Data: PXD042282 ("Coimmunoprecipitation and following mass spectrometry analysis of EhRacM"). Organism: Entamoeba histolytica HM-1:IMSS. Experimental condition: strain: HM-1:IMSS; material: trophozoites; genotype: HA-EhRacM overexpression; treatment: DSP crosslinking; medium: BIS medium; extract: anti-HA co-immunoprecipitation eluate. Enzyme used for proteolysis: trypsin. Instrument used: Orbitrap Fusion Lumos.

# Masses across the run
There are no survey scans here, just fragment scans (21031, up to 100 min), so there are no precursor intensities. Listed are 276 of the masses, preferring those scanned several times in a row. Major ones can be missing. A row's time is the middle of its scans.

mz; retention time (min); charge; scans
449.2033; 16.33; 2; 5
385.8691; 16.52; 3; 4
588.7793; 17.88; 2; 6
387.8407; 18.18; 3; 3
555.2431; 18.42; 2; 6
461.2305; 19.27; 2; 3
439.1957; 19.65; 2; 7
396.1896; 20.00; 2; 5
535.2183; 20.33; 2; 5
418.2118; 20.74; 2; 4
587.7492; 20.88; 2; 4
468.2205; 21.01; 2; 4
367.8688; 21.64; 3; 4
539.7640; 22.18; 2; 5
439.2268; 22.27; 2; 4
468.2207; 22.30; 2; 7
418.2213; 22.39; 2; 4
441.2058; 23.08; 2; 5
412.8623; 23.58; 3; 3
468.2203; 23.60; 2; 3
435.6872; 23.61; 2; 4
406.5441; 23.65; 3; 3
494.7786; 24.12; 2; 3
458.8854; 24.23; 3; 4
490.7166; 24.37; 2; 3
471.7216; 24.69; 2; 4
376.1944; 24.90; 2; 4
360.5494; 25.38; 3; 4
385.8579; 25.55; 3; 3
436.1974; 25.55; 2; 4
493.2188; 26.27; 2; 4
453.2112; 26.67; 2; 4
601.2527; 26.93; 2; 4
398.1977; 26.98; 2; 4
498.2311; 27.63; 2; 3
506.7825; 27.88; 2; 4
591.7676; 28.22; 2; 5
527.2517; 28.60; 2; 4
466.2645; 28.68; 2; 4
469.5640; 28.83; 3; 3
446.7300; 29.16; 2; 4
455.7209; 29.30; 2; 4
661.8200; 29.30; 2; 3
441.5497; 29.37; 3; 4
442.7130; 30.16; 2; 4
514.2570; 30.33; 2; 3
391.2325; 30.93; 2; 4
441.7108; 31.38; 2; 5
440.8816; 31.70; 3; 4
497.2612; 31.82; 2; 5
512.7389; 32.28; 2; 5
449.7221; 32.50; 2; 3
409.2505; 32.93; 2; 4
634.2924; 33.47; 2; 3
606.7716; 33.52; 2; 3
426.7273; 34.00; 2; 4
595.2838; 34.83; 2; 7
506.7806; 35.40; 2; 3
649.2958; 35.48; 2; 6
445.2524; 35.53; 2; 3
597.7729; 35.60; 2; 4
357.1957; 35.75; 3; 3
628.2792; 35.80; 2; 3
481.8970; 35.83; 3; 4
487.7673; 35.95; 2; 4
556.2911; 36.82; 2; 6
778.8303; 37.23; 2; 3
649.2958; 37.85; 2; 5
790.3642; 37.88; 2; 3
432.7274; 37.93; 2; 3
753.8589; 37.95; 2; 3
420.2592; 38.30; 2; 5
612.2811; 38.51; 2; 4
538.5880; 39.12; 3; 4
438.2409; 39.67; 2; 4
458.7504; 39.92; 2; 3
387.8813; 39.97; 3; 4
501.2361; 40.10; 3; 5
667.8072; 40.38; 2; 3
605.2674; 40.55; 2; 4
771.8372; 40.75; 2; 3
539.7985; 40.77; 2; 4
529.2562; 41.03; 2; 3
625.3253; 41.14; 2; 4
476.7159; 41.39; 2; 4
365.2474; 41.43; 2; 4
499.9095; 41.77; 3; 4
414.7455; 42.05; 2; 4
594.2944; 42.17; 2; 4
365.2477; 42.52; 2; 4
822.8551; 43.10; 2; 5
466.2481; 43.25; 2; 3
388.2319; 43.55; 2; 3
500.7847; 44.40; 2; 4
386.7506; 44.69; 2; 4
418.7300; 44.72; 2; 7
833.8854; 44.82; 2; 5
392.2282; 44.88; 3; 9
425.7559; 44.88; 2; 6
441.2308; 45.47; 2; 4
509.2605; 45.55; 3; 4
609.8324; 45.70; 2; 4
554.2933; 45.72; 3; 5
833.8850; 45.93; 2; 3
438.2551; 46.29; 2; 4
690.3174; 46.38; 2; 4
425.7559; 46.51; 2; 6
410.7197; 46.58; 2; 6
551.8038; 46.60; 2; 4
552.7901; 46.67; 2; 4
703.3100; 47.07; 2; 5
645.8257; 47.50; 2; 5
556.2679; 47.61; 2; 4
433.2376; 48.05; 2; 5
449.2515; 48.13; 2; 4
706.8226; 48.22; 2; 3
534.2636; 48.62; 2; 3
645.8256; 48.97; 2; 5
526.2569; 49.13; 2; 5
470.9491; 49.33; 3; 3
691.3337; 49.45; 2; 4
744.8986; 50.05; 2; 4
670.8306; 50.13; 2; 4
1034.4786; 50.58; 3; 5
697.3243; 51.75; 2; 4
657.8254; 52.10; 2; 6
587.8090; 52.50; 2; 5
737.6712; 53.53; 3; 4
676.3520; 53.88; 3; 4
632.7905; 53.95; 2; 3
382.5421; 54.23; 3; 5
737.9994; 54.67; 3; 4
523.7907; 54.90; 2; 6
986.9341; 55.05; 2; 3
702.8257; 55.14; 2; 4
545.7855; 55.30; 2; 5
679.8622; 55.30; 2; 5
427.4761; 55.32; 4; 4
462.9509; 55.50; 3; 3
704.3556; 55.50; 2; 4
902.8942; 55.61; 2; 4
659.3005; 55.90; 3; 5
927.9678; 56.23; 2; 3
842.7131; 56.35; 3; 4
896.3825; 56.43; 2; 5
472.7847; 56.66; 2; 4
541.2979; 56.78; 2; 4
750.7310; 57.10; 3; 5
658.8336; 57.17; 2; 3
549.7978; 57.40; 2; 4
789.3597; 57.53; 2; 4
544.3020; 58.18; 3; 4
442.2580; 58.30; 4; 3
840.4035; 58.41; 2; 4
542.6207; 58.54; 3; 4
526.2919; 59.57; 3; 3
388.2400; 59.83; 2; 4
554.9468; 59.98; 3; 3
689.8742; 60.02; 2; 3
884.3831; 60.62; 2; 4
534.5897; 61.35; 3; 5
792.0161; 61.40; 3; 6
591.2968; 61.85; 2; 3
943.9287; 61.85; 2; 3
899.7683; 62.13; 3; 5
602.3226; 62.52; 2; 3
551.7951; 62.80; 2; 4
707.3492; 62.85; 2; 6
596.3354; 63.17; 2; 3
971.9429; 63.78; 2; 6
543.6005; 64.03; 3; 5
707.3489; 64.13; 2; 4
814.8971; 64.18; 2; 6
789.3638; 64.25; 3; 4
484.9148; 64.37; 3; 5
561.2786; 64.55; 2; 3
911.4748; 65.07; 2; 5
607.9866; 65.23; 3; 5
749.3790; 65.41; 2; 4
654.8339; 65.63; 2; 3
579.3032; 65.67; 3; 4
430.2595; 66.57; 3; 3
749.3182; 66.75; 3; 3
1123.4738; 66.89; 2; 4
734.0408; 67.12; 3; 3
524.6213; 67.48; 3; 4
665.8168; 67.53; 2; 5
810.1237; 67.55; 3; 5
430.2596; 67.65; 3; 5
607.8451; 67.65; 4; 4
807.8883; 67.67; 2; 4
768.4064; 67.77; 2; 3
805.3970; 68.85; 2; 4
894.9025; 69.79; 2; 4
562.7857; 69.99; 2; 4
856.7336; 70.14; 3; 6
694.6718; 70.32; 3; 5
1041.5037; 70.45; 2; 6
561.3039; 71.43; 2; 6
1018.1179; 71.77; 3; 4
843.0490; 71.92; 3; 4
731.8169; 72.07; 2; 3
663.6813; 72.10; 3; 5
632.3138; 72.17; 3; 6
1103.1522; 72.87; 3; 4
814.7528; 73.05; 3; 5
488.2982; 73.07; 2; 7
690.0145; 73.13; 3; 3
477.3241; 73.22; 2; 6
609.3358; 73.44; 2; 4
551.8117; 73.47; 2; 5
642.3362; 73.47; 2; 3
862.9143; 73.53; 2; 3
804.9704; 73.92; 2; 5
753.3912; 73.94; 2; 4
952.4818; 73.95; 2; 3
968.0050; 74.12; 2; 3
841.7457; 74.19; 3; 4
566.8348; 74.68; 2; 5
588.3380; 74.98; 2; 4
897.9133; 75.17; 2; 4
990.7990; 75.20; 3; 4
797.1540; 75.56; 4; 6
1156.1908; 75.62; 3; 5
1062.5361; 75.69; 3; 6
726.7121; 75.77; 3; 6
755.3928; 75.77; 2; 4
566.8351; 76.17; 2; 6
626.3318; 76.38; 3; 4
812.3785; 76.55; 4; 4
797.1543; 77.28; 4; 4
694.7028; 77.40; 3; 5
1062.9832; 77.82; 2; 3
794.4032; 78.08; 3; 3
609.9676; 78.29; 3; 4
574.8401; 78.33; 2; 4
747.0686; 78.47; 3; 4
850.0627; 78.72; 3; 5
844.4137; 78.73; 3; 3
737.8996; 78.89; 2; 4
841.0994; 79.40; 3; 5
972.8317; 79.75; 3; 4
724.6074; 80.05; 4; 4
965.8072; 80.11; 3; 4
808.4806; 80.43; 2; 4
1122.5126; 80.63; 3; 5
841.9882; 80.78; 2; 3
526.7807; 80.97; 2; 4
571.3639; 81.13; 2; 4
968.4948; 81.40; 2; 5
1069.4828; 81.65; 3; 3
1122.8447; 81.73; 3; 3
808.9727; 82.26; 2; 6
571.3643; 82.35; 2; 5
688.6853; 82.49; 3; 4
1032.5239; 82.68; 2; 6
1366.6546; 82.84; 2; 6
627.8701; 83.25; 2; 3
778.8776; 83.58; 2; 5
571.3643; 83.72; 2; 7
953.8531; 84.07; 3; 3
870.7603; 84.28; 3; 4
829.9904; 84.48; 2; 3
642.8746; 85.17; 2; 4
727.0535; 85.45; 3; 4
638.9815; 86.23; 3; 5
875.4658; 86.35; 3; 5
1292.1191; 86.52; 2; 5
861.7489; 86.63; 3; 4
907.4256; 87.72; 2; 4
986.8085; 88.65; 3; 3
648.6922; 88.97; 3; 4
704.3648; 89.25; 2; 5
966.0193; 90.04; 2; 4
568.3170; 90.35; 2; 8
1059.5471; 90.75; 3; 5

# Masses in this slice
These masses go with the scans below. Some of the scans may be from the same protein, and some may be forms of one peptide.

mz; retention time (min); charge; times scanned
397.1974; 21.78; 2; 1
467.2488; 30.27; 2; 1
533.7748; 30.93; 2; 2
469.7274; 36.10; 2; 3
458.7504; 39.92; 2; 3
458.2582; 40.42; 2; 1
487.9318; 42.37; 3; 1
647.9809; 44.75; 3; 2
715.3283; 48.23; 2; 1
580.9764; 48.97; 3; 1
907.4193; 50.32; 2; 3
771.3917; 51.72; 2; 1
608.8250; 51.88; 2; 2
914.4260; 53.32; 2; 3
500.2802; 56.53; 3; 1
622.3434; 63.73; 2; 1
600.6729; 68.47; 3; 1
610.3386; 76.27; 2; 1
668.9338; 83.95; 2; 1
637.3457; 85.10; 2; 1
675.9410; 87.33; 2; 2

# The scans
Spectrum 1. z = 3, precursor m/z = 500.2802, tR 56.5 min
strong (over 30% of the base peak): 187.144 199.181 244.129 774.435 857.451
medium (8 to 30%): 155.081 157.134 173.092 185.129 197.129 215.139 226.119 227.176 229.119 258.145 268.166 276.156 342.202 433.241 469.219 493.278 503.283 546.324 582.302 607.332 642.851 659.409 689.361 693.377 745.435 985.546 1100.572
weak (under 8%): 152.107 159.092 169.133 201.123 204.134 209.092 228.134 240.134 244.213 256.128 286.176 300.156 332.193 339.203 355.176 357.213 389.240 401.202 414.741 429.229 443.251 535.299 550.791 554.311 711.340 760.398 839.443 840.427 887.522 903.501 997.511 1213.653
Assignments: y2 +EK (276.16), y3 +L (389.24), y4 +N (503.28), y5 +W (689.36), y6 +A (760.40), y7 +P (857.45), y7(2+) (429.23), y8 +K (985.55), y8(2+) (493.28), y9 +D (1100.57), y9(2+) (550.79), y10 +L (1213.65), y10(2+) (607.33), y11(2+) +A (642.85), y12(2+) +T (693.38), b2 +IT (215.14), b3 +A (286.18), y2-H2O (258.15), y7-H2O (839.44), y7-NH3 (840.43), b2-H2O (197.13), b3-H2O (268.17), a2 (187.14), int. TA-H2O (155.08), int. AL-CO (157.13), int. TA (173.09), int. AL (185.13), int. LD-CO (201.12), int. NL (228.13), int. LD (229.12), int. DK (244.13), int. ALD (300.16), int. PAW (355.18), int. LDK (357.21), int. TALD (401.20), int. PAWN (469.22), int. PAWNL (582.30), imm. W (159.09)
Suggested sequence: ITALDKPAWNLEK 99%
Protein: Large ribosomal subunit protein eL6 (RPL6, O15595)
Likely co-fragmented peptide: LIDIITQGK, 2+, precursor 500.81. Ions: y2 (204.13), b2 (227.18), y3 (332.19), b3 (342.20), y4 (433.24), y5 (546.32), y6 (659.41), y7 (774.44), y8 (887.52)

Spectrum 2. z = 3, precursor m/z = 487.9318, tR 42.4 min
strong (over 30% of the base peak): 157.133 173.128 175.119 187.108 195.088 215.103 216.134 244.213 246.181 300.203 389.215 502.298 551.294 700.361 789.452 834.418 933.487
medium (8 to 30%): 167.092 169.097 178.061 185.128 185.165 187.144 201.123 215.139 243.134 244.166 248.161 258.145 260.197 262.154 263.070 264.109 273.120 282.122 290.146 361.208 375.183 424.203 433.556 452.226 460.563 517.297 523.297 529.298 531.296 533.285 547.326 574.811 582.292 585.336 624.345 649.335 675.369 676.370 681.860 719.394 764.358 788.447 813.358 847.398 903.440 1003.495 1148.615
Assignments: y2 +VK (246.18), y3 +D (361.21), y5 +GV (517.30), y7 +TT (719.39), y8 +D (834.42), y9 +V (933.49), y10(2+) +K (531.30), y11 +S (1148.62), y11(2+) (574.81), y12(2+) +V (624.35), y13(2+) +D (681.86), b2 +VD (215.10), b5 +VSK (529.30), b11(2+) (551.29), b13-H2O(2+) (649.34), a2 (187.11), int. TGV (258.15)
Suggested sequence: VDVSKVDTTGVDVK 99%
Protein: Large ribosomal subunit protein eL6 (RPL6, O15595)
Likely co-fragmented peptide: GHSIGVM(+15.99)DM(+15.99)LVDR, 3+, precursor 487.90. Ions: y1 (175.12), b2 (195.09), b3 (282.12), y2 (290.15), y3 (389.22), b5 (452.23), y4 (502.30), y6 (764.36), b8 (813.36)

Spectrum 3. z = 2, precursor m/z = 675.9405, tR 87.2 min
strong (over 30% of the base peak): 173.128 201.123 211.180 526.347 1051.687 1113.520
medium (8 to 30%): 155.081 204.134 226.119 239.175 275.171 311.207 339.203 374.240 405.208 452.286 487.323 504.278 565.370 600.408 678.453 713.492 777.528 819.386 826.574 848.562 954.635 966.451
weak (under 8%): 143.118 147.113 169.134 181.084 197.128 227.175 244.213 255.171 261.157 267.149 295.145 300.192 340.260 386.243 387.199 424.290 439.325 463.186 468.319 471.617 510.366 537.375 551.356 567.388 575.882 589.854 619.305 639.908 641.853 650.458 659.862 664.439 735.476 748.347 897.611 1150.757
Assignments: y1 +K (147.11), y2 +G (204.13), y3 +A (275.17), y4 +V (374.24), y5 +I (487.32), y6 +I (600.41), y7 +L (713.49), y8 +I (826.57), y9 +A (897.61), y10 +G (954.64), y11 +P (1051.69), y11(2+) (526.35), y12 +V (1150.76), y12(2+) (575.88), b2 +SI (201.12), b3 +V (300.19), a2 (173.13), int. PG (155.08), int. VP-CO (169.13), int. VP (197.13), int. PGA (226.12), int. IL (227.18), int. PGAI (339.20), int. ILI (340.26), int. LIIV (439.33), int. PGAIL (452.29), int. PGAILI (565.37)
Suggested sequence: SIVPGAILIIVAGK 99%
Protein: Large ribosomal subunit protein eL6 (RPL6, O15595)

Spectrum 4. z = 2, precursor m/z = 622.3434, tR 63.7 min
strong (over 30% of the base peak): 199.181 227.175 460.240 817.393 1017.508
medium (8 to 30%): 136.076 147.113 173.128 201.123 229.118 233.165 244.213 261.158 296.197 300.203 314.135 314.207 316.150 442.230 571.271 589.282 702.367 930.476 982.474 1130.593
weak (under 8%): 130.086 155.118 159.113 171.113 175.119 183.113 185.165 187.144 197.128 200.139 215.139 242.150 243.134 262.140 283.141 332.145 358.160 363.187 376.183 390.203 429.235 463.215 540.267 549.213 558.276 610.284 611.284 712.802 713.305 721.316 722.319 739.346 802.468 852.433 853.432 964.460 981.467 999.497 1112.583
Assignments: y1 +K (147.11), y2 +D (262.14), y3 +T (363.19), y4 +P (460.24), y5 +E (589.28), y6 +L (702.37), y7 +D (817.39), y8 +I (930.48), y9 +S (1017.51), y10 +L (1130.59), b2 +IL (227.18), b3 +S (314.21), y1-NH3 (130.09), y4-H2O (442.23), y5-H2O (571.27), y9-H2O (999.50), y10-H2O (1112.58), b3-H2O (296.20), a2 (199.18), int. LS-CO (173.13), int. LS-H2O (183.11), int. LS (201.12), int. LE-CO (215.14), int. ID (229.12), int. LE (243.13), int. PTD (314.14), int. SID (316.15), int. DLE (358.16), int. LSID (429.24)
Suggested sequence: ILSIDLEPTDK 99%
Protein: Ubiquitin-like, putative (EHI_103510, C4LVJ5)

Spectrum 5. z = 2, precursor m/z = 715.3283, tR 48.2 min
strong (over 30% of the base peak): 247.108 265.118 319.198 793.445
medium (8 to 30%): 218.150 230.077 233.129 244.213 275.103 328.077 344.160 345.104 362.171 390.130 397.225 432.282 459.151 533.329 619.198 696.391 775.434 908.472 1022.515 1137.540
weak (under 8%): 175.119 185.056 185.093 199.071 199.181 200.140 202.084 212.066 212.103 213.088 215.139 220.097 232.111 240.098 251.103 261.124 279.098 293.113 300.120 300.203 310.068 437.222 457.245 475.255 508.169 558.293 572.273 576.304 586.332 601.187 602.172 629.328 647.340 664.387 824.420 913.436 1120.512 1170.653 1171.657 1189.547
Assignments: y2 +AK (218.15), y3 +T (319.20), y4 +L (432.28), y5 +T (533.33), y6 +Y (696.39), y7 +P (793.45), y7(2+) (397.23), y8 +D (908.47), y9 +N (1022.52), y10 +D (1137.54), b2 +EY (293.11), y2-H2O (200.14), y7-H2O (775.43), y10-NH3 (1120.51), b2-H2O (275.10), b3-H2O (390.13), b5-H2O (619.20), a2 (265.12), int. DP-CO (185.09), int. DN-CO (202.08), int. DP (213.09), int. TL (215.14), int. DN (230.08), int. PY-CO (233.13), int. YD-CO (251.10), int. PY (261.12), int. YD (279.10), int. PYT-H2O (344.16), int. DND (345.10), int. PYT (362.17), int. PYTL (475.26), int. YDND (508.17), int. PYTLT (576.30), int. PYTLTA (647.34)
Suggested sequence: EYDNDPYTLTAK 99%
Protein: Monoglyceride lipase, putative (EHI_044210, C4M793)

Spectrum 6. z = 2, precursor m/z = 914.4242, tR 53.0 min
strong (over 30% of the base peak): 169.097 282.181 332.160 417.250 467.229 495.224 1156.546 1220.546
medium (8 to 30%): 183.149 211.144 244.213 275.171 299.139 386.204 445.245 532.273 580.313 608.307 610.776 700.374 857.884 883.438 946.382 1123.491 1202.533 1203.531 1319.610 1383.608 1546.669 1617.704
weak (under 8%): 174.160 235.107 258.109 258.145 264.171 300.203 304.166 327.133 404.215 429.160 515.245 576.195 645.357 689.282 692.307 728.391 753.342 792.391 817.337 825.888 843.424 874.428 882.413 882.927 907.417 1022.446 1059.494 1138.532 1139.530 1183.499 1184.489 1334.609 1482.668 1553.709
Assignments: y2 +QK (275.17), y3 +E (404.22), y4 +Q (532.27), y5 +I (645.36), y6 +M(+15.99) (792.39), y7 +D (907.42), y8 +D (1022.45), y9 +T (1123.49), y10 +P (1220.55), y10(2+) (610.78), y11 +Y (1383.61), y11(2+) (692.31), y12 +Y (1546.67), y13 +A (1617.70), y14(2+) +P (857.88), b2 +IP (211.14), b3 +A (282.18), b4 +Y (445.25), b5 +Y (608.31), b10 (1183.50), y2-NH3 (258.15), y3-H2O (386.20), y4-NH3 (515.25), y6-CH4SO (728.39), y7-CH4SO (843.42), y9-CH4SO (1059.49), y10-CH4SO (1156.55), y10-H2O (1202.53), y11-CH4SO (1319.61), y12-CH4SO (1482.67), y13-CH4SO (1553.71), y14-CH4SO(2+) (825.89), b3-H2O (264.17), a2 (183.15), a4 (417.25), a5 (580.31), int. PA (169.10), int. AY (235.11), int. QE (258.11), int. YY-CO (299.14), int. YY (327.13), int. PAY (332.16), int. PTDD (429.16), int. PAYY (495.22), int. PTDDM(+15.99) (576.20), int. PTDDM(+15.99)I (689.28), y10-H2O+i (1203.53)
Suggested sequence: IPAYYPTDDM(+15.99)IQEQK 99%
Protein: a variant or close relative of Large ribosomal subunit protein eL6 (RPL6, O15595)

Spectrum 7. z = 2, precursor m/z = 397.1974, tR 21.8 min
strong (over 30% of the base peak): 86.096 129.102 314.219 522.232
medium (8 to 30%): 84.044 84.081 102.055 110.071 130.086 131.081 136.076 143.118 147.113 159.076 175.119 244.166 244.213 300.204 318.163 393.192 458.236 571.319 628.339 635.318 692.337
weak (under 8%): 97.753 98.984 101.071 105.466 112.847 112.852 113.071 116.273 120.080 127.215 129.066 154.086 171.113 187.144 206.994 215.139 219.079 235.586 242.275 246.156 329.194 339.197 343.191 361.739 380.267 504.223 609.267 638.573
Assignments: y1 +R (175.12), y2 +A (246.16), y3 +M(+15.99) (393.19), y4 +E (522.23), y5 +L (635.32), y5(2+) (318.16), y6 +G (692.34), b2 +TG (159.08), y3-CH4SO (329.19), y4-CH4SO (458.24), y4-H2O (504.22), y5-CH4SO (571.32), y6-CH4SO (628.34), a2 (131.08), a3 (244.17), imm. E-H2O (84.04), imm. L/I (86.10), imm. E (102.06)
Suggested sequence: TGLEM(+15.99)AR 99%
Protein: Monoglyceride lipase, putative (EHI_044210, C4M793)

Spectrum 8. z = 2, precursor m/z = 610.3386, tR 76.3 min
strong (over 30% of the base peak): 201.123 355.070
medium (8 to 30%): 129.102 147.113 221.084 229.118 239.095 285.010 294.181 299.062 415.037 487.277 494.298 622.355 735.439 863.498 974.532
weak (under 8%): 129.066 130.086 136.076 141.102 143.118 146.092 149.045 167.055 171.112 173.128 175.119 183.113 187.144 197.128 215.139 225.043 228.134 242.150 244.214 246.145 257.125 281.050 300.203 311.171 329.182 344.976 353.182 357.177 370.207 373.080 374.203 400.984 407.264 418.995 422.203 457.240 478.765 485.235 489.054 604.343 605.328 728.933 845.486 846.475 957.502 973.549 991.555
Assignments: y1 +K (147.11), y2 +F (294.18), y3 +L (407.26), y4 +S (494.30), y5 +Q (622.36), y6 +I (735.44), y7 +Q (863.50), y8 +Q (991.56), b2 +DL (229.12), b3 +Q (357.18), b4 +Q (485.24), y1-H2O (129.10), y1-NH3 (130.09), y5-H2O (604.34), y5-NH3 (605.33), y7-H2O (845.49), y7-NH3 (846.48), y8-H2O (973.55), y8-NH3 (974.53), y8-H2O(2+) (487.28), a2 (201.12), a3 (329.18), a4 (457.24), int. LQ (242.15), int. QQ (257.13), int. LQQ (370.21)
Suggested sequence: DLQQIQSLFK 99%
Protein: Conserved oligomeric Golgi complex subunit 4 C-terminal domain-containing protein (EHI_063680, C4MAZ4)

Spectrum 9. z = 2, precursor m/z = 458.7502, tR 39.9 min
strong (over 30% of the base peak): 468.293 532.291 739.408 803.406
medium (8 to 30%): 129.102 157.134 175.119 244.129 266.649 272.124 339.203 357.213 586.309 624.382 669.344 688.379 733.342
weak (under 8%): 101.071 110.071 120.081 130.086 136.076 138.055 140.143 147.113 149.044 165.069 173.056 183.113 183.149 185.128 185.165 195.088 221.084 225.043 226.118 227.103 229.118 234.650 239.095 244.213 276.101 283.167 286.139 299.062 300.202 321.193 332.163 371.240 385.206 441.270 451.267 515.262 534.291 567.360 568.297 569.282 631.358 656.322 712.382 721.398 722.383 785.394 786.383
Assignments: y1 +R (175.12), y4 +PLM(+15.99) (532.29), y4(2+) (266.65), y5 +V (631.36), y6 +G (688.38), y7 +N(+0.98) (803.41), b2 +IN(+0.98) (229.12), b3 +G (286.14), b4 +V (385.21), y3-CH4SO (371.24), y4-CH4SO (468.29), y4-NH3 (515.26), y4-CH4SO(2+) (234.65), y5-CH4SO (567.36), y6-CH4SO (624.38), y7-CH4SO (739.41), y7-NH3 (786.38), a4 (357.21), int. N(+0.98)GV (272.12)
Suggested sequence: IN(+0.98)GVPLM(+15.99)R 99%
Protein: Large ribosomal subunit protein eL6 (RPL6, O15595)

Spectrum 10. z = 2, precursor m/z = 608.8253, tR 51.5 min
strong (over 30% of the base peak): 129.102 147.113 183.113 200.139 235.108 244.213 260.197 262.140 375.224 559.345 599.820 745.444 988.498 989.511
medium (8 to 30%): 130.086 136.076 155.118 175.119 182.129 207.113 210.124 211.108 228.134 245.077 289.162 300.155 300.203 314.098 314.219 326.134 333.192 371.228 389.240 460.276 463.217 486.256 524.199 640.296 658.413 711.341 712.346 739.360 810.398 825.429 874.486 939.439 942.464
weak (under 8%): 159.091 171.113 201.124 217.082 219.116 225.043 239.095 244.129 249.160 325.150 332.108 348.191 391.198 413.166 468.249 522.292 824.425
Assignments: y1 +K (147.11), y2 +I (260.20), y3 +E (389.24), y4 +A (460.28), y5 +V (559.35), y6 +V (658.41), y7 +S (745.44), y8 +E (874.49), y9 +D (989.51), b2 +QV (228.13), y1-H2O (129.10), y1-NH3 (130.09), y3-H2O (371.23), y9-H2O(2+) (486.26), b2-H2O (210.12), b2-NH3 (211.11), b3-H2O (325.15), b3-NH3 (326.13), b6-H2O (640.30), b7-H2O (739.36), b8-H2O (810.40), b9-H2O (939.44), a2 (200.14), precursor-H2O(2+) (599.82), int. VA (171.11), int. ES (217.08), int. DE (245.08), int. VAE (300.16), int. DES-H2O (314.10), int. DES (332.11)
Suggested sequence: QVDESVVAEIK 99%
Protein: a variant or close relative of Large ribosomal subunit protein eL6 (RPL6, O15595)

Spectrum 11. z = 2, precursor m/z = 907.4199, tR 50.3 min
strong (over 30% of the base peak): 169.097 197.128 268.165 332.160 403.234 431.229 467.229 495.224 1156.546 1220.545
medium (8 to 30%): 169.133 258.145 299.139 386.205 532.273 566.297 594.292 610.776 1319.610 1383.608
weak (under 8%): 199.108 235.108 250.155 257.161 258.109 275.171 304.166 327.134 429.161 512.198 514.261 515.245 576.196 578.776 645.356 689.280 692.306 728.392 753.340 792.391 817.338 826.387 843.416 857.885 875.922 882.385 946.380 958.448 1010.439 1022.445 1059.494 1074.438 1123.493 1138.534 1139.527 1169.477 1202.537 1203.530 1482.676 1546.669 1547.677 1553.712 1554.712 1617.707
Assignments: y2 +QK (275.17), y4 +QE (532.27), y5 +I (645.36), y9 (1123.49), y10 +P (1220.55), y10(2+) (610.78), y11 +Y (1383.61), y11(2+) (692.31), y12 +Y (1546.67), y13 +A (1617.71), y14(2+) +P (857.89), b2 +VP (197.13), b3 +A (268.17), b4 +Y (431.23), b5 +Y (594.29), b7 +PT (792.39), b9 +DD (1022.45), b10 +M(+15.99) (1169.48), y2-H2O (257.16), y2-NH3 (258.15), y3-H2O (386.21), y4-H2O (514.26), y4-NH3 (515.25), y6-CH4SO (728.39), y7-CH4SO (843.42), y8-CH4SO (958.45), y9-CH4SO (1059.49), y10-CH4SO (1156.55), y10-H2O (1202.54), y10-CH4SO(2+) (578.78), y11-CH4SO (1319.61), y12-CH4SO (1482.68), y13-CH4SO (1553.71), b3-H2O (250.16), a2 (169.13), a4 (403.23), a5 (566.30), int. PA (169.10), int. PT (199.11), int. AY (235.11), int. QE (258.11), int. YY-CO (299.14), int. YY (327.13), int. PAY (332.16), int. PTDD (429.16), int. PAYY (495.22), int. PTDDM(+15.99) (576.20), int. PTDDM(+15.99)I (689.28), y10-H2O+i (1203.53), y12+i (1547.68), y13-CH4SO+i (1554.71)
Suggested sequence: VPAYYPTDDM(+15.99)IQEQK 99%
Protein: Large ribosomal subunit protein eL6 (RPL6, O15595)

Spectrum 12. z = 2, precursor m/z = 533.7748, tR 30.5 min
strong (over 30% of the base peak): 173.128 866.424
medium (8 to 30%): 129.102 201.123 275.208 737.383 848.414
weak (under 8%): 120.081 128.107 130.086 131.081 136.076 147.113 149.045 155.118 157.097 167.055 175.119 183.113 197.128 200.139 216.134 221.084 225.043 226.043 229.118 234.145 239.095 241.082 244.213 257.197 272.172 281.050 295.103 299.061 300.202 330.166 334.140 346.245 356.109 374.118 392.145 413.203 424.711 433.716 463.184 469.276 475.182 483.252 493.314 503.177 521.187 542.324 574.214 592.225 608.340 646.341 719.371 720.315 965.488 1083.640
Assignments: y1 +K (147.11), y2 +K (275.21), y3 +A (346.25), y4 +F (493.31), y5 +D (608.34), y6 +E (737.38), y7 +E (866.42), y7(2+) (433.72), y8 +V (965.49), y8(2+) (483.25), b2 +TV (201.12), b3 +E (330.17), y1-H2O (129.10), y1-NH3 (130.09), y2-H2O (257.20), y6-H2O (719.37), y7-H2O (848.41), y7-H2O(2+) (424.71), b2-H2O (183.11), a2 (173.13), int. AK (200.14), int. VE (229.12), int. DFA (334.14), int. EED-H2O (356.11), int. EED (374.12), int. EDF (392.15), int. EDFA (463.18), int. EEDF (521.19), imm. F (120.08)
Suggested sequence: TVEEDFAKK 99%
Protein: Large ribosomal subunit protein eL6 (RPL6, O15595)

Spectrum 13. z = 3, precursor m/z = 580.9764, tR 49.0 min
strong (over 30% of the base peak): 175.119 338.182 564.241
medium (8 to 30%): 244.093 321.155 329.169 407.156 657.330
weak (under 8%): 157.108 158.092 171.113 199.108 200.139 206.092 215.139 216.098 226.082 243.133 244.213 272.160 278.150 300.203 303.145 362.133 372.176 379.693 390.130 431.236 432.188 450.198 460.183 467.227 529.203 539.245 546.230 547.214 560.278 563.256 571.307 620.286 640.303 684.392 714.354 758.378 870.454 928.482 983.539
Assignments: y1 +R (175.12), y3 +QQ (431.24), y4 +E (560.28), y5 +P (657.33), y5(2+) (329.17), y6 +T (758.38), y6(2+) (379.69), y8 +GI (928.48), b2 +AK (200.14), b5 +LEE (571.31), b6 +I (684.39), b8 +EG (870.45), b9 +I (983.54), y1-H2O (157.11), y1-NH3 (158.09), y5-NH3 (640.30), int. GIT (272.16), int. LEE (372.18)
Suggested sequence: AKLEEIEGITPEQQR 99%
Protein: Ubiquitin-like, putative (EHI_103510, C4LVJ5)

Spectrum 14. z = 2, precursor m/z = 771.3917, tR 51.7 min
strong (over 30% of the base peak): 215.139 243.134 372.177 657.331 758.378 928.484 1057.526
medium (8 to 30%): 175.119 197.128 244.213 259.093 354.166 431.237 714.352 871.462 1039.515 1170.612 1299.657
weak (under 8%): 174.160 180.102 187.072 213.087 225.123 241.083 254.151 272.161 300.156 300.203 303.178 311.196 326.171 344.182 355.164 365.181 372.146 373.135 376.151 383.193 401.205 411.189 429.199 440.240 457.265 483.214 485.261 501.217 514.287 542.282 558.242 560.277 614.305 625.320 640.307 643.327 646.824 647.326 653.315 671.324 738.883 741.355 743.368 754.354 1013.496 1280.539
Relative to scan 13, the neutral mass is about 199.14 Da lighter. The peaks in common include scan 13's y1, y3, y4, y5, y6 and y8. Shifted by that mass: that scan's b5 to 372.18 (b3 here), b6 to 485.26 (b4 here), b8 to 671.32 (b6 here).
Assignments: y1 +R (175.12), y2 +Q (303.18), y3 +Q (431.24), y4 +E (560.28), y5 +P (657.33), y6 +T (758.38), y7 +I (871.46), y8 +G (928.48), y9 +E (1057.53), y10 +I (1170.61), y11 +E (1299.66), b2 +LE (243.13), b3 +E (372.18), b4 +I (485.26), b5 +E (614.31), b6 +G (671.32), y5-NH3 (640.31), y6-NH3 (741.36), y9-H2O (1039.52), b2-H2O (225.12), b3-H2O (354.17), b6-H2O (653.32), a2 (215.14), a3 (344.18), a4 (457.27), a6 (643.33), int. EG (187.07), int. EE-H2O (241.08), int. GIT-H2O (254.15), int. EE (259.09), int. GIT (272.16), int. IEG (300.16), int. PEQ (355.16), int. EGIT (401.21), int. EIEG (429.20), int. EEIE (501.22)
Suggested sequence: LEEIEGITPEQQR 99%
Protein: Ubiquitin-like, putative (EHI_103510, C4LVJ5)

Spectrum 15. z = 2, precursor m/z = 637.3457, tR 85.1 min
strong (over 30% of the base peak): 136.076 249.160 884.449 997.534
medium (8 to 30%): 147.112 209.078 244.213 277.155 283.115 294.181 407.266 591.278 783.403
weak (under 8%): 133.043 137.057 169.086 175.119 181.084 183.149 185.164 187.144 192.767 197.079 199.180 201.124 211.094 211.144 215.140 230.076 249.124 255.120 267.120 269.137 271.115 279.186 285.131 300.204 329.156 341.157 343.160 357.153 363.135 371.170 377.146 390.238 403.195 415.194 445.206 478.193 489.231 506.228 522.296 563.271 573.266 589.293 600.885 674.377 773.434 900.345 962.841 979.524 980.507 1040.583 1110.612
Assignments: y1 +K (147.11), y2 +F (294.18), y3 +L (407.27), y4 +D (522.30), y6 +FN (783.40), y7 +T (884.45), y8 +L (997.53), y9 +I (1110.61), b2 +YI (277.16), b3 +L (390.24), b8 (980.51), y8-H2O (979.52), a2 (249.16), int. LT-CO (187.14), int. LT (215.14), int. ND (230.08), int. TF (249.12), int. NDL (343.16), int. FND (377.15), int. TFND (478.19), imm. Y (136.08)
Suggested sequence: YILTFNDLFK 99%
Protein: Conserved oligomeric Golgi complex subunit 4 C-terminal domain-containing protein (EHI_063680, C4MAZ4)

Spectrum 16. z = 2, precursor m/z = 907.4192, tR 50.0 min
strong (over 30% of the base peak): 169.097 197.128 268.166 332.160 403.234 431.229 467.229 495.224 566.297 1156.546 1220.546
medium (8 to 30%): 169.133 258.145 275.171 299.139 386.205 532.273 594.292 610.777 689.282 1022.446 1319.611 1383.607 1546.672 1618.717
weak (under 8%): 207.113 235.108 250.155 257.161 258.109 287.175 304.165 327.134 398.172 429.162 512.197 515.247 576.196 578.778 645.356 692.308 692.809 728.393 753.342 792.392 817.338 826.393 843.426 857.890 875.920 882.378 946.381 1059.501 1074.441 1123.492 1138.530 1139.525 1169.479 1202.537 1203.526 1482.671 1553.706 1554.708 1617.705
The same precursor as scan 11 and at about the same time. Shared peaks include that scan's y9, y10, y10(2+), y11, y11(2+), y12, y13 and y14(2+).
Assignments: y2 +QK (275.17), y4 +QE (532.27), y5 +I (645.36), y9 (1123.49), y10 +P (1220.55), y10(2+) (610.78), y11 +Y (1383.61), y11(2+) (692.31), y12 +Y (1546.67), y13 +A (1617.71), y14(2+) +P (857.89), b2 +VP (197.13), b3 +A (268.17), b4 +Y (431.23), b5 +Y (594.29), b7 +PT (792.39), b9 +DD (1022.45), b10 +M(+15.99) (1169.48), y2-H2O (257.16), y2-NH3 (258.15), y3-H2O (386.21), y4-NH3 (515.25), y6-CH4SO (728.39), y7-CH4SO (843.43), y9-CH4SO (1059.50), y10-CH4SO (1156.55), y10-H2O (1202.54), y10-NH3 (1203.53), y10-CH4SO(2+) (578.78), y11-CH4SO (1319.61), y12-CH4SO (1482.67), y13-CH4SO (1553.71), b3-H2O (250.16), a2 (169.13), a4 (403.23), a5 (566.30), int. PA (169.10), int. AY-CO (207.11), int. AY (235.11), int. QE (258.11), int. YY-CO (299.14), int. YY (327.13), int. PAY (332.16), int. AYY (398.17), int. PTDD (429.16), int. PAYY (495.22), int. PTDDM(+15.99) (576.20), int. PTDDM(+15.99)I (689.28), y11(2+)+i (692.81), y13-CH4SO+i (1554.71), y13+i (1618.72)
Suggested sequence: VPAYYPTDDM(+15.99)IQEQK 99%
Protein: Large ribosomal subunit protein eL6 (RPL6, O15595)

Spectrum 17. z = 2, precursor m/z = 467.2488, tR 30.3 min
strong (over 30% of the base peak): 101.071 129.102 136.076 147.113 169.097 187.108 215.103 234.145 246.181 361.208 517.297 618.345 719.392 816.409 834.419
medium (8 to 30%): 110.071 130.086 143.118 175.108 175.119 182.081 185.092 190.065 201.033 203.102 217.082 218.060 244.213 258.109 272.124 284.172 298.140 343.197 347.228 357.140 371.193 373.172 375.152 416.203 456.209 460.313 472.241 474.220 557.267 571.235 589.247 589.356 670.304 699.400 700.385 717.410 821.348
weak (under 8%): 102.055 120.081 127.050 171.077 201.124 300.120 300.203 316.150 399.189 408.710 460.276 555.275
Compared with scan 2, the neutral mass is about 528.29 Da lighter. Shared peaks include scan 2's b2, y2, y3, y5, y7 and y8.
Assignments: y1 +K (147.11), y2 +V (246.18), y3 +D (361.21), y4 +V (460.28), y5 +G (517.30), y6 +T (618.35), y7 +T (719.39), y8 +D (834.42), b2 +VD (215.10), b3 +T (316.15), b5 +TG (474.22), y1-H2O (129.10), y1-NH3 (130.09), y3-H2O (343.20), y8-H2O (816.41), y8-H2O(2+) (408.71), b3-H2O (298.14), b4-H2O (399.19), b5-H2O (456.21), b6-H2O (555.28), b7-H2O (670.30), a2 (187.11), int. TT-CO (175.11), int. TT-H2O (185.09), int. TT (203.10), int. DT (217.08), int. GVD (272.12), int. GVDV (371.19), int. TGVD (373.17), int. DTTG (375.15)
Suggested sequence: VDTTGVDVK 99%
Protein: Large ribosomal subunit protein eL6 (RPL6, O15595)
Likely co-fragmented peptide: GC(+57.02)QELISK, 2+, precursor 467.74. Ions: b2 (218.06), y2 (234.15), y3 (347.23), y4 (460.31), y5 (589.36), y6 (717.41)

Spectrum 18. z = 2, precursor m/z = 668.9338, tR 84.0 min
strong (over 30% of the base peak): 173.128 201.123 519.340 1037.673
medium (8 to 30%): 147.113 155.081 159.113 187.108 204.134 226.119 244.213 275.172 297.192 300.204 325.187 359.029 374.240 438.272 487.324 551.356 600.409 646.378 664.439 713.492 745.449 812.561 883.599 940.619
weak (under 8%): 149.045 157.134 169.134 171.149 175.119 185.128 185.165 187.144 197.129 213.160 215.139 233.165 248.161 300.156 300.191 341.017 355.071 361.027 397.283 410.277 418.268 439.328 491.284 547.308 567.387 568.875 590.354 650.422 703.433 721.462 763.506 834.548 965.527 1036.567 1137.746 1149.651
Assignments: y1 +K (147.11), y2 +G (204.13), y3 +A (275.17), y4 +V (374.24), y5 +I (487.32), y6 +I (600.41), y7 +L (713.49), y8 +V (812.56), y9 +A (883.60), y10 +G (940.62), y11 +P (1037.67), y11(2+) (519.34), y12(2+) +V (568.88), b2 +SI (201.12), b3 +V (300.19), y2-NH3 (187.11), a2 (173.13), int. PG (155.08), int. VP-CO (169.13), int. IV-CO (185.17), int. VP (197.13), int. IV (213.16), int. PGA (226.12), int. VPGA (325.19), int. AVLI (397.28), int. PGAVL (438.27), int. VLII (439.33), int. PGAVLI (551.36)
Suggested sequence: SIVPGAVLIIVAGK 99%
Protein: a variant or close relative of Large ribosomal subunit protein eL6 (RPL6, O15595)
Likely co-fragmented peptide: SVLADFLVSSGLK, 2+, precursor 668.38. Ions: y5 (491.28), y6 (590.35), y7 (703.43), y9 (965.53), y10 (1036.57), y11 (1149.65)

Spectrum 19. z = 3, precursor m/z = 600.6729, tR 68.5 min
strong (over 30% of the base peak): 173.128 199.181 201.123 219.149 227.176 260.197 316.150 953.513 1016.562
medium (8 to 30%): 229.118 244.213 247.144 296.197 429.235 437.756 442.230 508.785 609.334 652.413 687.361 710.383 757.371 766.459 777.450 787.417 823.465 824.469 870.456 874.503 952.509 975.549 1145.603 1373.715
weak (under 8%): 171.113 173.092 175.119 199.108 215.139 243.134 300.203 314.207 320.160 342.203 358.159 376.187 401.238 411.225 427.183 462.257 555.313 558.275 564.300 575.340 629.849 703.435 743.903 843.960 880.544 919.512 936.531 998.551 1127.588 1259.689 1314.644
Relative to scan 4, the neutral mass is about 556.32 Da heavier. Shared peaks include scan 4's b2 and b3. Moved by the same mass: scan 4's y1 to 703.44 (y6 here), y3 to 919.51 (y8 here), y4 to 1016.56 (y9 here), y5 to 1145.60 (y10 here), y7 to 1373.72 (y12 here).
Assignments: y2 +LK (260.20), y4 +SD (462.26), y5 +I (575.34), y6 +K (703.44), y8 +TD (919.51), y9 +P (1016.56), y9(2+) (508.79), y10 +E (1145.60), y11(2+) +L (629.85), y12 +D (1373.72), y12(2+) (687.36), y13(2+) +I (743.90), y14(2+) +S (787.42), y15(2+) +L (843.96), b2 +IL (227.18), b3 +S (314.21), y9-H2O (998.55), y10-H2O (1127.59), y10-H2O(2+) (564.30), b3-H2O (296.20), a2 (199.18), int. PT-CO (171.11), int. LS-CO (173.13), int. PT (199.11), int. LS (201.12), int. LE-CO (215.14), int. ID (229.12), int. LE (243.13), int. SID (316.15), int. IDL (342.20), int. DLE (358.16), int. LSID (429.24), int. PTDK (442.23), int. PTDKI (555.31)
Suggested sequence: ILSIDLEPTDKISDLK 99%
Protein: Ubiquitin-like, putative (EHI_103510, C4LVJ5)
Likely co-fragmented peptide: FVELTTSVFR, 2+, precursor 599.83. Ions: y1 (175.12), b2 (247.14), b3 (376.19), y5 (609.33), y6 (710.38), y7 (823.47), y8 (952.51)

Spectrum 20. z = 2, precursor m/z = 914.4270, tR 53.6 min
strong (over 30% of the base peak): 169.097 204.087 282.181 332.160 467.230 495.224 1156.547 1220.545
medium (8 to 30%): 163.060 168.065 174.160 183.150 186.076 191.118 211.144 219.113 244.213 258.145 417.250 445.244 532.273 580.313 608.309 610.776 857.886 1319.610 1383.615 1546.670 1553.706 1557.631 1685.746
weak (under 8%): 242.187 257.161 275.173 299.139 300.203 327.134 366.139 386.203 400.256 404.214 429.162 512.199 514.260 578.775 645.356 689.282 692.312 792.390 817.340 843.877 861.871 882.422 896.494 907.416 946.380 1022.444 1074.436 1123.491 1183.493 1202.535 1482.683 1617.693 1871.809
Same precursor as scan 6. The peaks in common include that scan's y8, y9, y10, y10(2+), y11, y11(2+), y12 and y14(2+).
Assignments: y2 +QK (275.17), y3 +E (404.21), y4 +Q (532.27), y5 +I (645.36), y6 +M(+15.99) (792.39), y7 +D (907.42), y8 +D (1022.44), y9 +T (1123.49), y10 +P (1220.55), y10(2+) (610.78), y11 +Y (1383.62), y11(2+) (692.31), y12 +Y (1546.67), y14(2+) +PA (857.89), b2 +IP (211.14), b3 +A (282.18), b4 +Y (445.24), b5 +Y (608.31), b10 (1183.49), y2-H2O (257.16), y2-NH3 (258.15), y3-H2O (386.20), y4-H2O (514.26), y10-CH4SO (1156.55), y10-H2O (1202.54), y10-CH4SO(2+) (578.78), y11-CH4SO (1319.61), y12-CH4SO (1482.68), y13-CH4SO (1553.71), a2 (183.15), a4 (417.25), a5 (580.31), precursor-CH4SO(2+) (882.42), int. PAY (332.16), int. PTDD (429.16), int. PAYY (495.22), int. PTDDM(+15.99)I (689.28)
Suggested sequence: IPAYYPTDDM(+15.99)IQEQK 99%
Protein: a variant or close relative of Large ribosomal subunit protein eL6 (RPL6, O15595)

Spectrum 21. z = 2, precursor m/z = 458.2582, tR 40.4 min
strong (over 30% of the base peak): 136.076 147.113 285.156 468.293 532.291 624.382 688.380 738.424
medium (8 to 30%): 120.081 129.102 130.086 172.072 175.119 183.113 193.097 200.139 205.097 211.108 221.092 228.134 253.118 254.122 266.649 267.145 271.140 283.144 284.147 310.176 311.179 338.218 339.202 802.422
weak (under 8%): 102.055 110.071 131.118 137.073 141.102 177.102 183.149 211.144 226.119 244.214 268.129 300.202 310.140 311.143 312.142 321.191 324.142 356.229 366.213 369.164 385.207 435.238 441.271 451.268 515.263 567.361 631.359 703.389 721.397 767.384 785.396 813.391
Compared with scan 9, the neutral mass is about 0.98 Da lighter. The peaks in common include scan 9's y1, y4, y4(2+), y5 and y6. Shifted by that mass: that scan's b2 to 228.13, b3 to 285.16, y7 to 802.42.
Assignments: y1 +R (175.12), y3 +LM(+15.99) (435.24), y4 +P (532.29), y4(2+) (266.65), y5 +V (631.36), y6 +G (688.38), y7 +N (802.42), b2 +IN (228.13), b3 +G (285.16), y4-CH4SO (468.29), y4-NH3 (515.26), y5-CH4SO (567.36), y6-CH4SO (624.38), y7-CH4SO (738.42), y7-NH3 (785.40), b2-NH3 (211.11), b3-H2O (267.15), b3-NH3 (268.13), b4-H2O (366.21), a2 (200.14), int. NGV (271.14)
Suggested sequence: INGVPLM(+15.99)R 99%
Protein: Large ribosomal subunit protein eL6 (RPL6, O15595)

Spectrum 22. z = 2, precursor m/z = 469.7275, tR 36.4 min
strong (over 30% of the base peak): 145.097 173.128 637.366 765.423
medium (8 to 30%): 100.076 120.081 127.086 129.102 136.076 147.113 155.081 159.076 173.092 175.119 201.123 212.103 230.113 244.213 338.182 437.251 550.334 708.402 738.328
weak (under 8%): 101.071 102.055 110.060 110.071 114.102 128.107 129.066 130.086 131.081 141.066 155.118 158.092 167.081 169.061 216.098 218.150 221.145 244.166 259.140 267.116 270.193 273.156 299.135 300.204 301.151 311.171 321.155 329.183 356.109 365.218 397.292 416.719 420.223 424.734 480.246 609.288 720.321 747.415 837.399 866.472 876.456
Against scan 12, this peptide measures about 128.09 Da lighter. Recurring here: scan 12's b2 and y1. Shifted by that mass: scan 12's y3 to 218.15 (y2 here), y4 to 365.22 (y3 here), y5 to 480.25 (y4 here), y6 to 609.29 (y5 here), y7 to 738.33 (y6 here).
Assignments: y1 +K (147.11), y2 +A (218.15), y3 +F (365.22), y4 +D (480.25), y5 +E (609.29), y6 +E (738.33), y7 +V (837.40), b2 +TV (201.12), y1-H2O (129.10), y1-NH3 (130.09), y6-H2O (720.32), a2 (173.13), imm. E (102.06), imm. F (120.08)
Suggested sequence: TVEEDFAK 99%
Protein: Large ribosomal subunit protein eL6 (RPL6, O15595)
Likely co-fragmented peptide: ATGASIVYR, 2+, precursor 469.26. Ions: b2 (173.09), y1 (175.12), b3 (230.11), b4 (301.15), y2 (338.18), y3 (437.25), y4 (550.33), y5 (637.37), y6 (708.40), y7 (765.42), y8 (866.47)

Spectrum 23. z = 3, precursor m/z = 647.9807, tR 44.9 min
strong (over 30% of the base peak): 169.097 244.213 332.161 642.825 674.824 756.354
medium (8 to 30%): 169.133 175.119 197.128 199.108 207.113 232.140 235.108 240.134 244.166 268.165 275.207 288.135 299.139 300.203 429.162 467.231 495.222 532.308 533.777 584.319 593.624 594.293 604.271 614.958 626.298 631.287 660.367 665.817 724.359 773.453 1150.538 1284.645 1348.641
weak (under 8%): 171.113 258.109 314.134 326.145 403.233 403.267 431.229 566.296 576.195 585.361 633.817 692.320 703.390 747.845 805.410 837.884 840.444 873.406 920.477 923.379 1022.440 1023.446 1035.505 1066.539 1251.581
Against scan 11, the neutral mass is about 128.10 Da heavier. Recurring here: scan 11's b2, b3, b4, b5 and b9. Moved by the same mass: that scan's y2 to 403.27 (y3 here), y4 to 660.37 (y5 here), y5 to 773.45 (y6 here), y9 to 1251.58 (y10 here), y10 to 1348.64 (y11 here).
Assignments: y2 +KK (275.21), y3 +Q (403.27), y4 +E (532.31), y5 +Q (660.37), y6 +I (773.45), y7 +M(+15.99) (920.48), y8 +D (1035.51), y9 +D (1150.54), y10 +T (1251.58), y10(2+) (626.30), y11 +P (1348.64), y11(2+) (674.82), y12(2+) +Y (756.35), y13(2+) +Y (837.88), y14(2+) +A (873.41), y15(3+) +P (614.96), b2 +VP (197.13), b3 +A (268.17), b4 +Y (431.23), b5 +Y (594.29), b9 (1022.44), y11-CH4SO (1284.65), y11-CH4SO(2+) (642.83), y11-H2O(2+) (665.82), y12-CH4SO(2+) (724.36), y12-NH3(2+) (747.85), a2 (169.13), a4 (403.23), a5 (566.30), int. PA (169.10), int. PT-CO (171.11), int. PT (199.11), int. AY-CO (207.11), int. AY (235.11), int. QE (258.11), int. PTD (314.13), int. PAY (332.16), int. PTDD (429.16), int. PAYY (495.22), int. PTDDM(+15.99) (576.20), b9+i (1023.45)
Suggested sequence: VPAYYPTDDM(+15.99)IQEQKK 99%
Protein: Large ribosomal subunit protein eL6 (RPL6, O15595)

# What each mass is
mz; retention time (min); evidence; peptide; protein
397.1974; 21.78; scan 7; TGLEM(+15.99)AR; Monoglyceride lipase, putative (C4M793)
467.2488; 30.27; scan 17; VDTTGVDVK; RPL6
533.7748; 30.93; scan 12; TVEEDFAKK; RPL6
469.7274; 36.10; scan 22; TVEEDFAK; RPL6
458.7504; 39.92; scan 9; IN(+0.98)GVPLM(+15.99)R; RPL6
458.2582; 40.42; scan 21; INGVPLM(+15.99)R; RPL6
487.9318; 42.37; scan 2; VDVSKVDTTGVDVK; RPL6
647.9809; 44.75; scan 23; VPAYYPTDDM(+15.99)IQEQKK; RPL6
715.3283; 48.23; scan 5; EYDNDPYTLTAK; Monoglyceride lipase, putative (C4M793)
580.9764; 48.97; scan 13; AKLEEIEGITPEQQR; Ubiquitin-like, putative (C4LVJ5)
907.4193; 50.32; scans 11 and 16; VPAYYPTDDM(+15.99)IQEQK; RPL6
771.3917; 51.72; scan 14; LEEIEGITPEQQR; Ubiquitin-like, putative (C4LVJ5)
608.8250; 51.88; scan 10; QVDESVVAEIK; a variant or close relative of RPL6
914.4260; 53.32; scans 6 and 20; IPAYYPTDDM(+15.99)IQEQK; a variant or close relative of RPL6
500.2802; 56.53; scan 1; ITALDKPAWNLEK; RPL6
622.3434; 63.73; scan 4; ILSIDLEPTDK; Ubiquitin-like, putative (C4LVJ5)
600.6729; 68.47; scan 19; ILSIDLEPTDKISDLK; Ubiquitin-like, putative (C4LVJ5)
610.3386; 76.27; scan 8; DLQQIQSLFK; Conserved oligomeric Golgi complex subunit 4 C-terminal domain-containing protein (C4MAZ4)
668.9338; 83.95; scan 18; SIVPGAVLIIVAGK; a variant or close relative of RPL6
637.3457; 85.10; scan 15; YILTFNDLFK; Conserved oligomeric Golgi complex subunit 4 C-terminal domain-containing protein (C4MAZ4)
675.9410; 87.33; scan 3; SIVPGAILIIVAGK; RPL6

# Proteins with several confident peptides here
- Scans 1, 2, 3, 6, 9, 10, 11, 12, 16, 17, 18, 20, 21, 22 and 23: 12 peptides of Large ribosomal subunit protein eL6 (RPL6, O15595) or of its close relatives.
- Scans 4, 13, 14 and 19: 4 peptides of Ubiquitin-like, putative (EHI_103510, C4LVJ5). These scans cover residues 12-42 of its 77 residues.
- Scans 5 and 7: 2 peptides of Monoglyceride lipase, putative (EHI_044210, C4M793). These scans cover residues 185-196 and 201-207 of its 285 residues.
- Scans 8 and 15: 2 peptides of Conserved oligomeric Golgi complex subunit 4 C-terminal domain-containing protein (EHI_063680, C4MAZ4). These scans cover residues 294-303 and 387-396 of its 459 residues.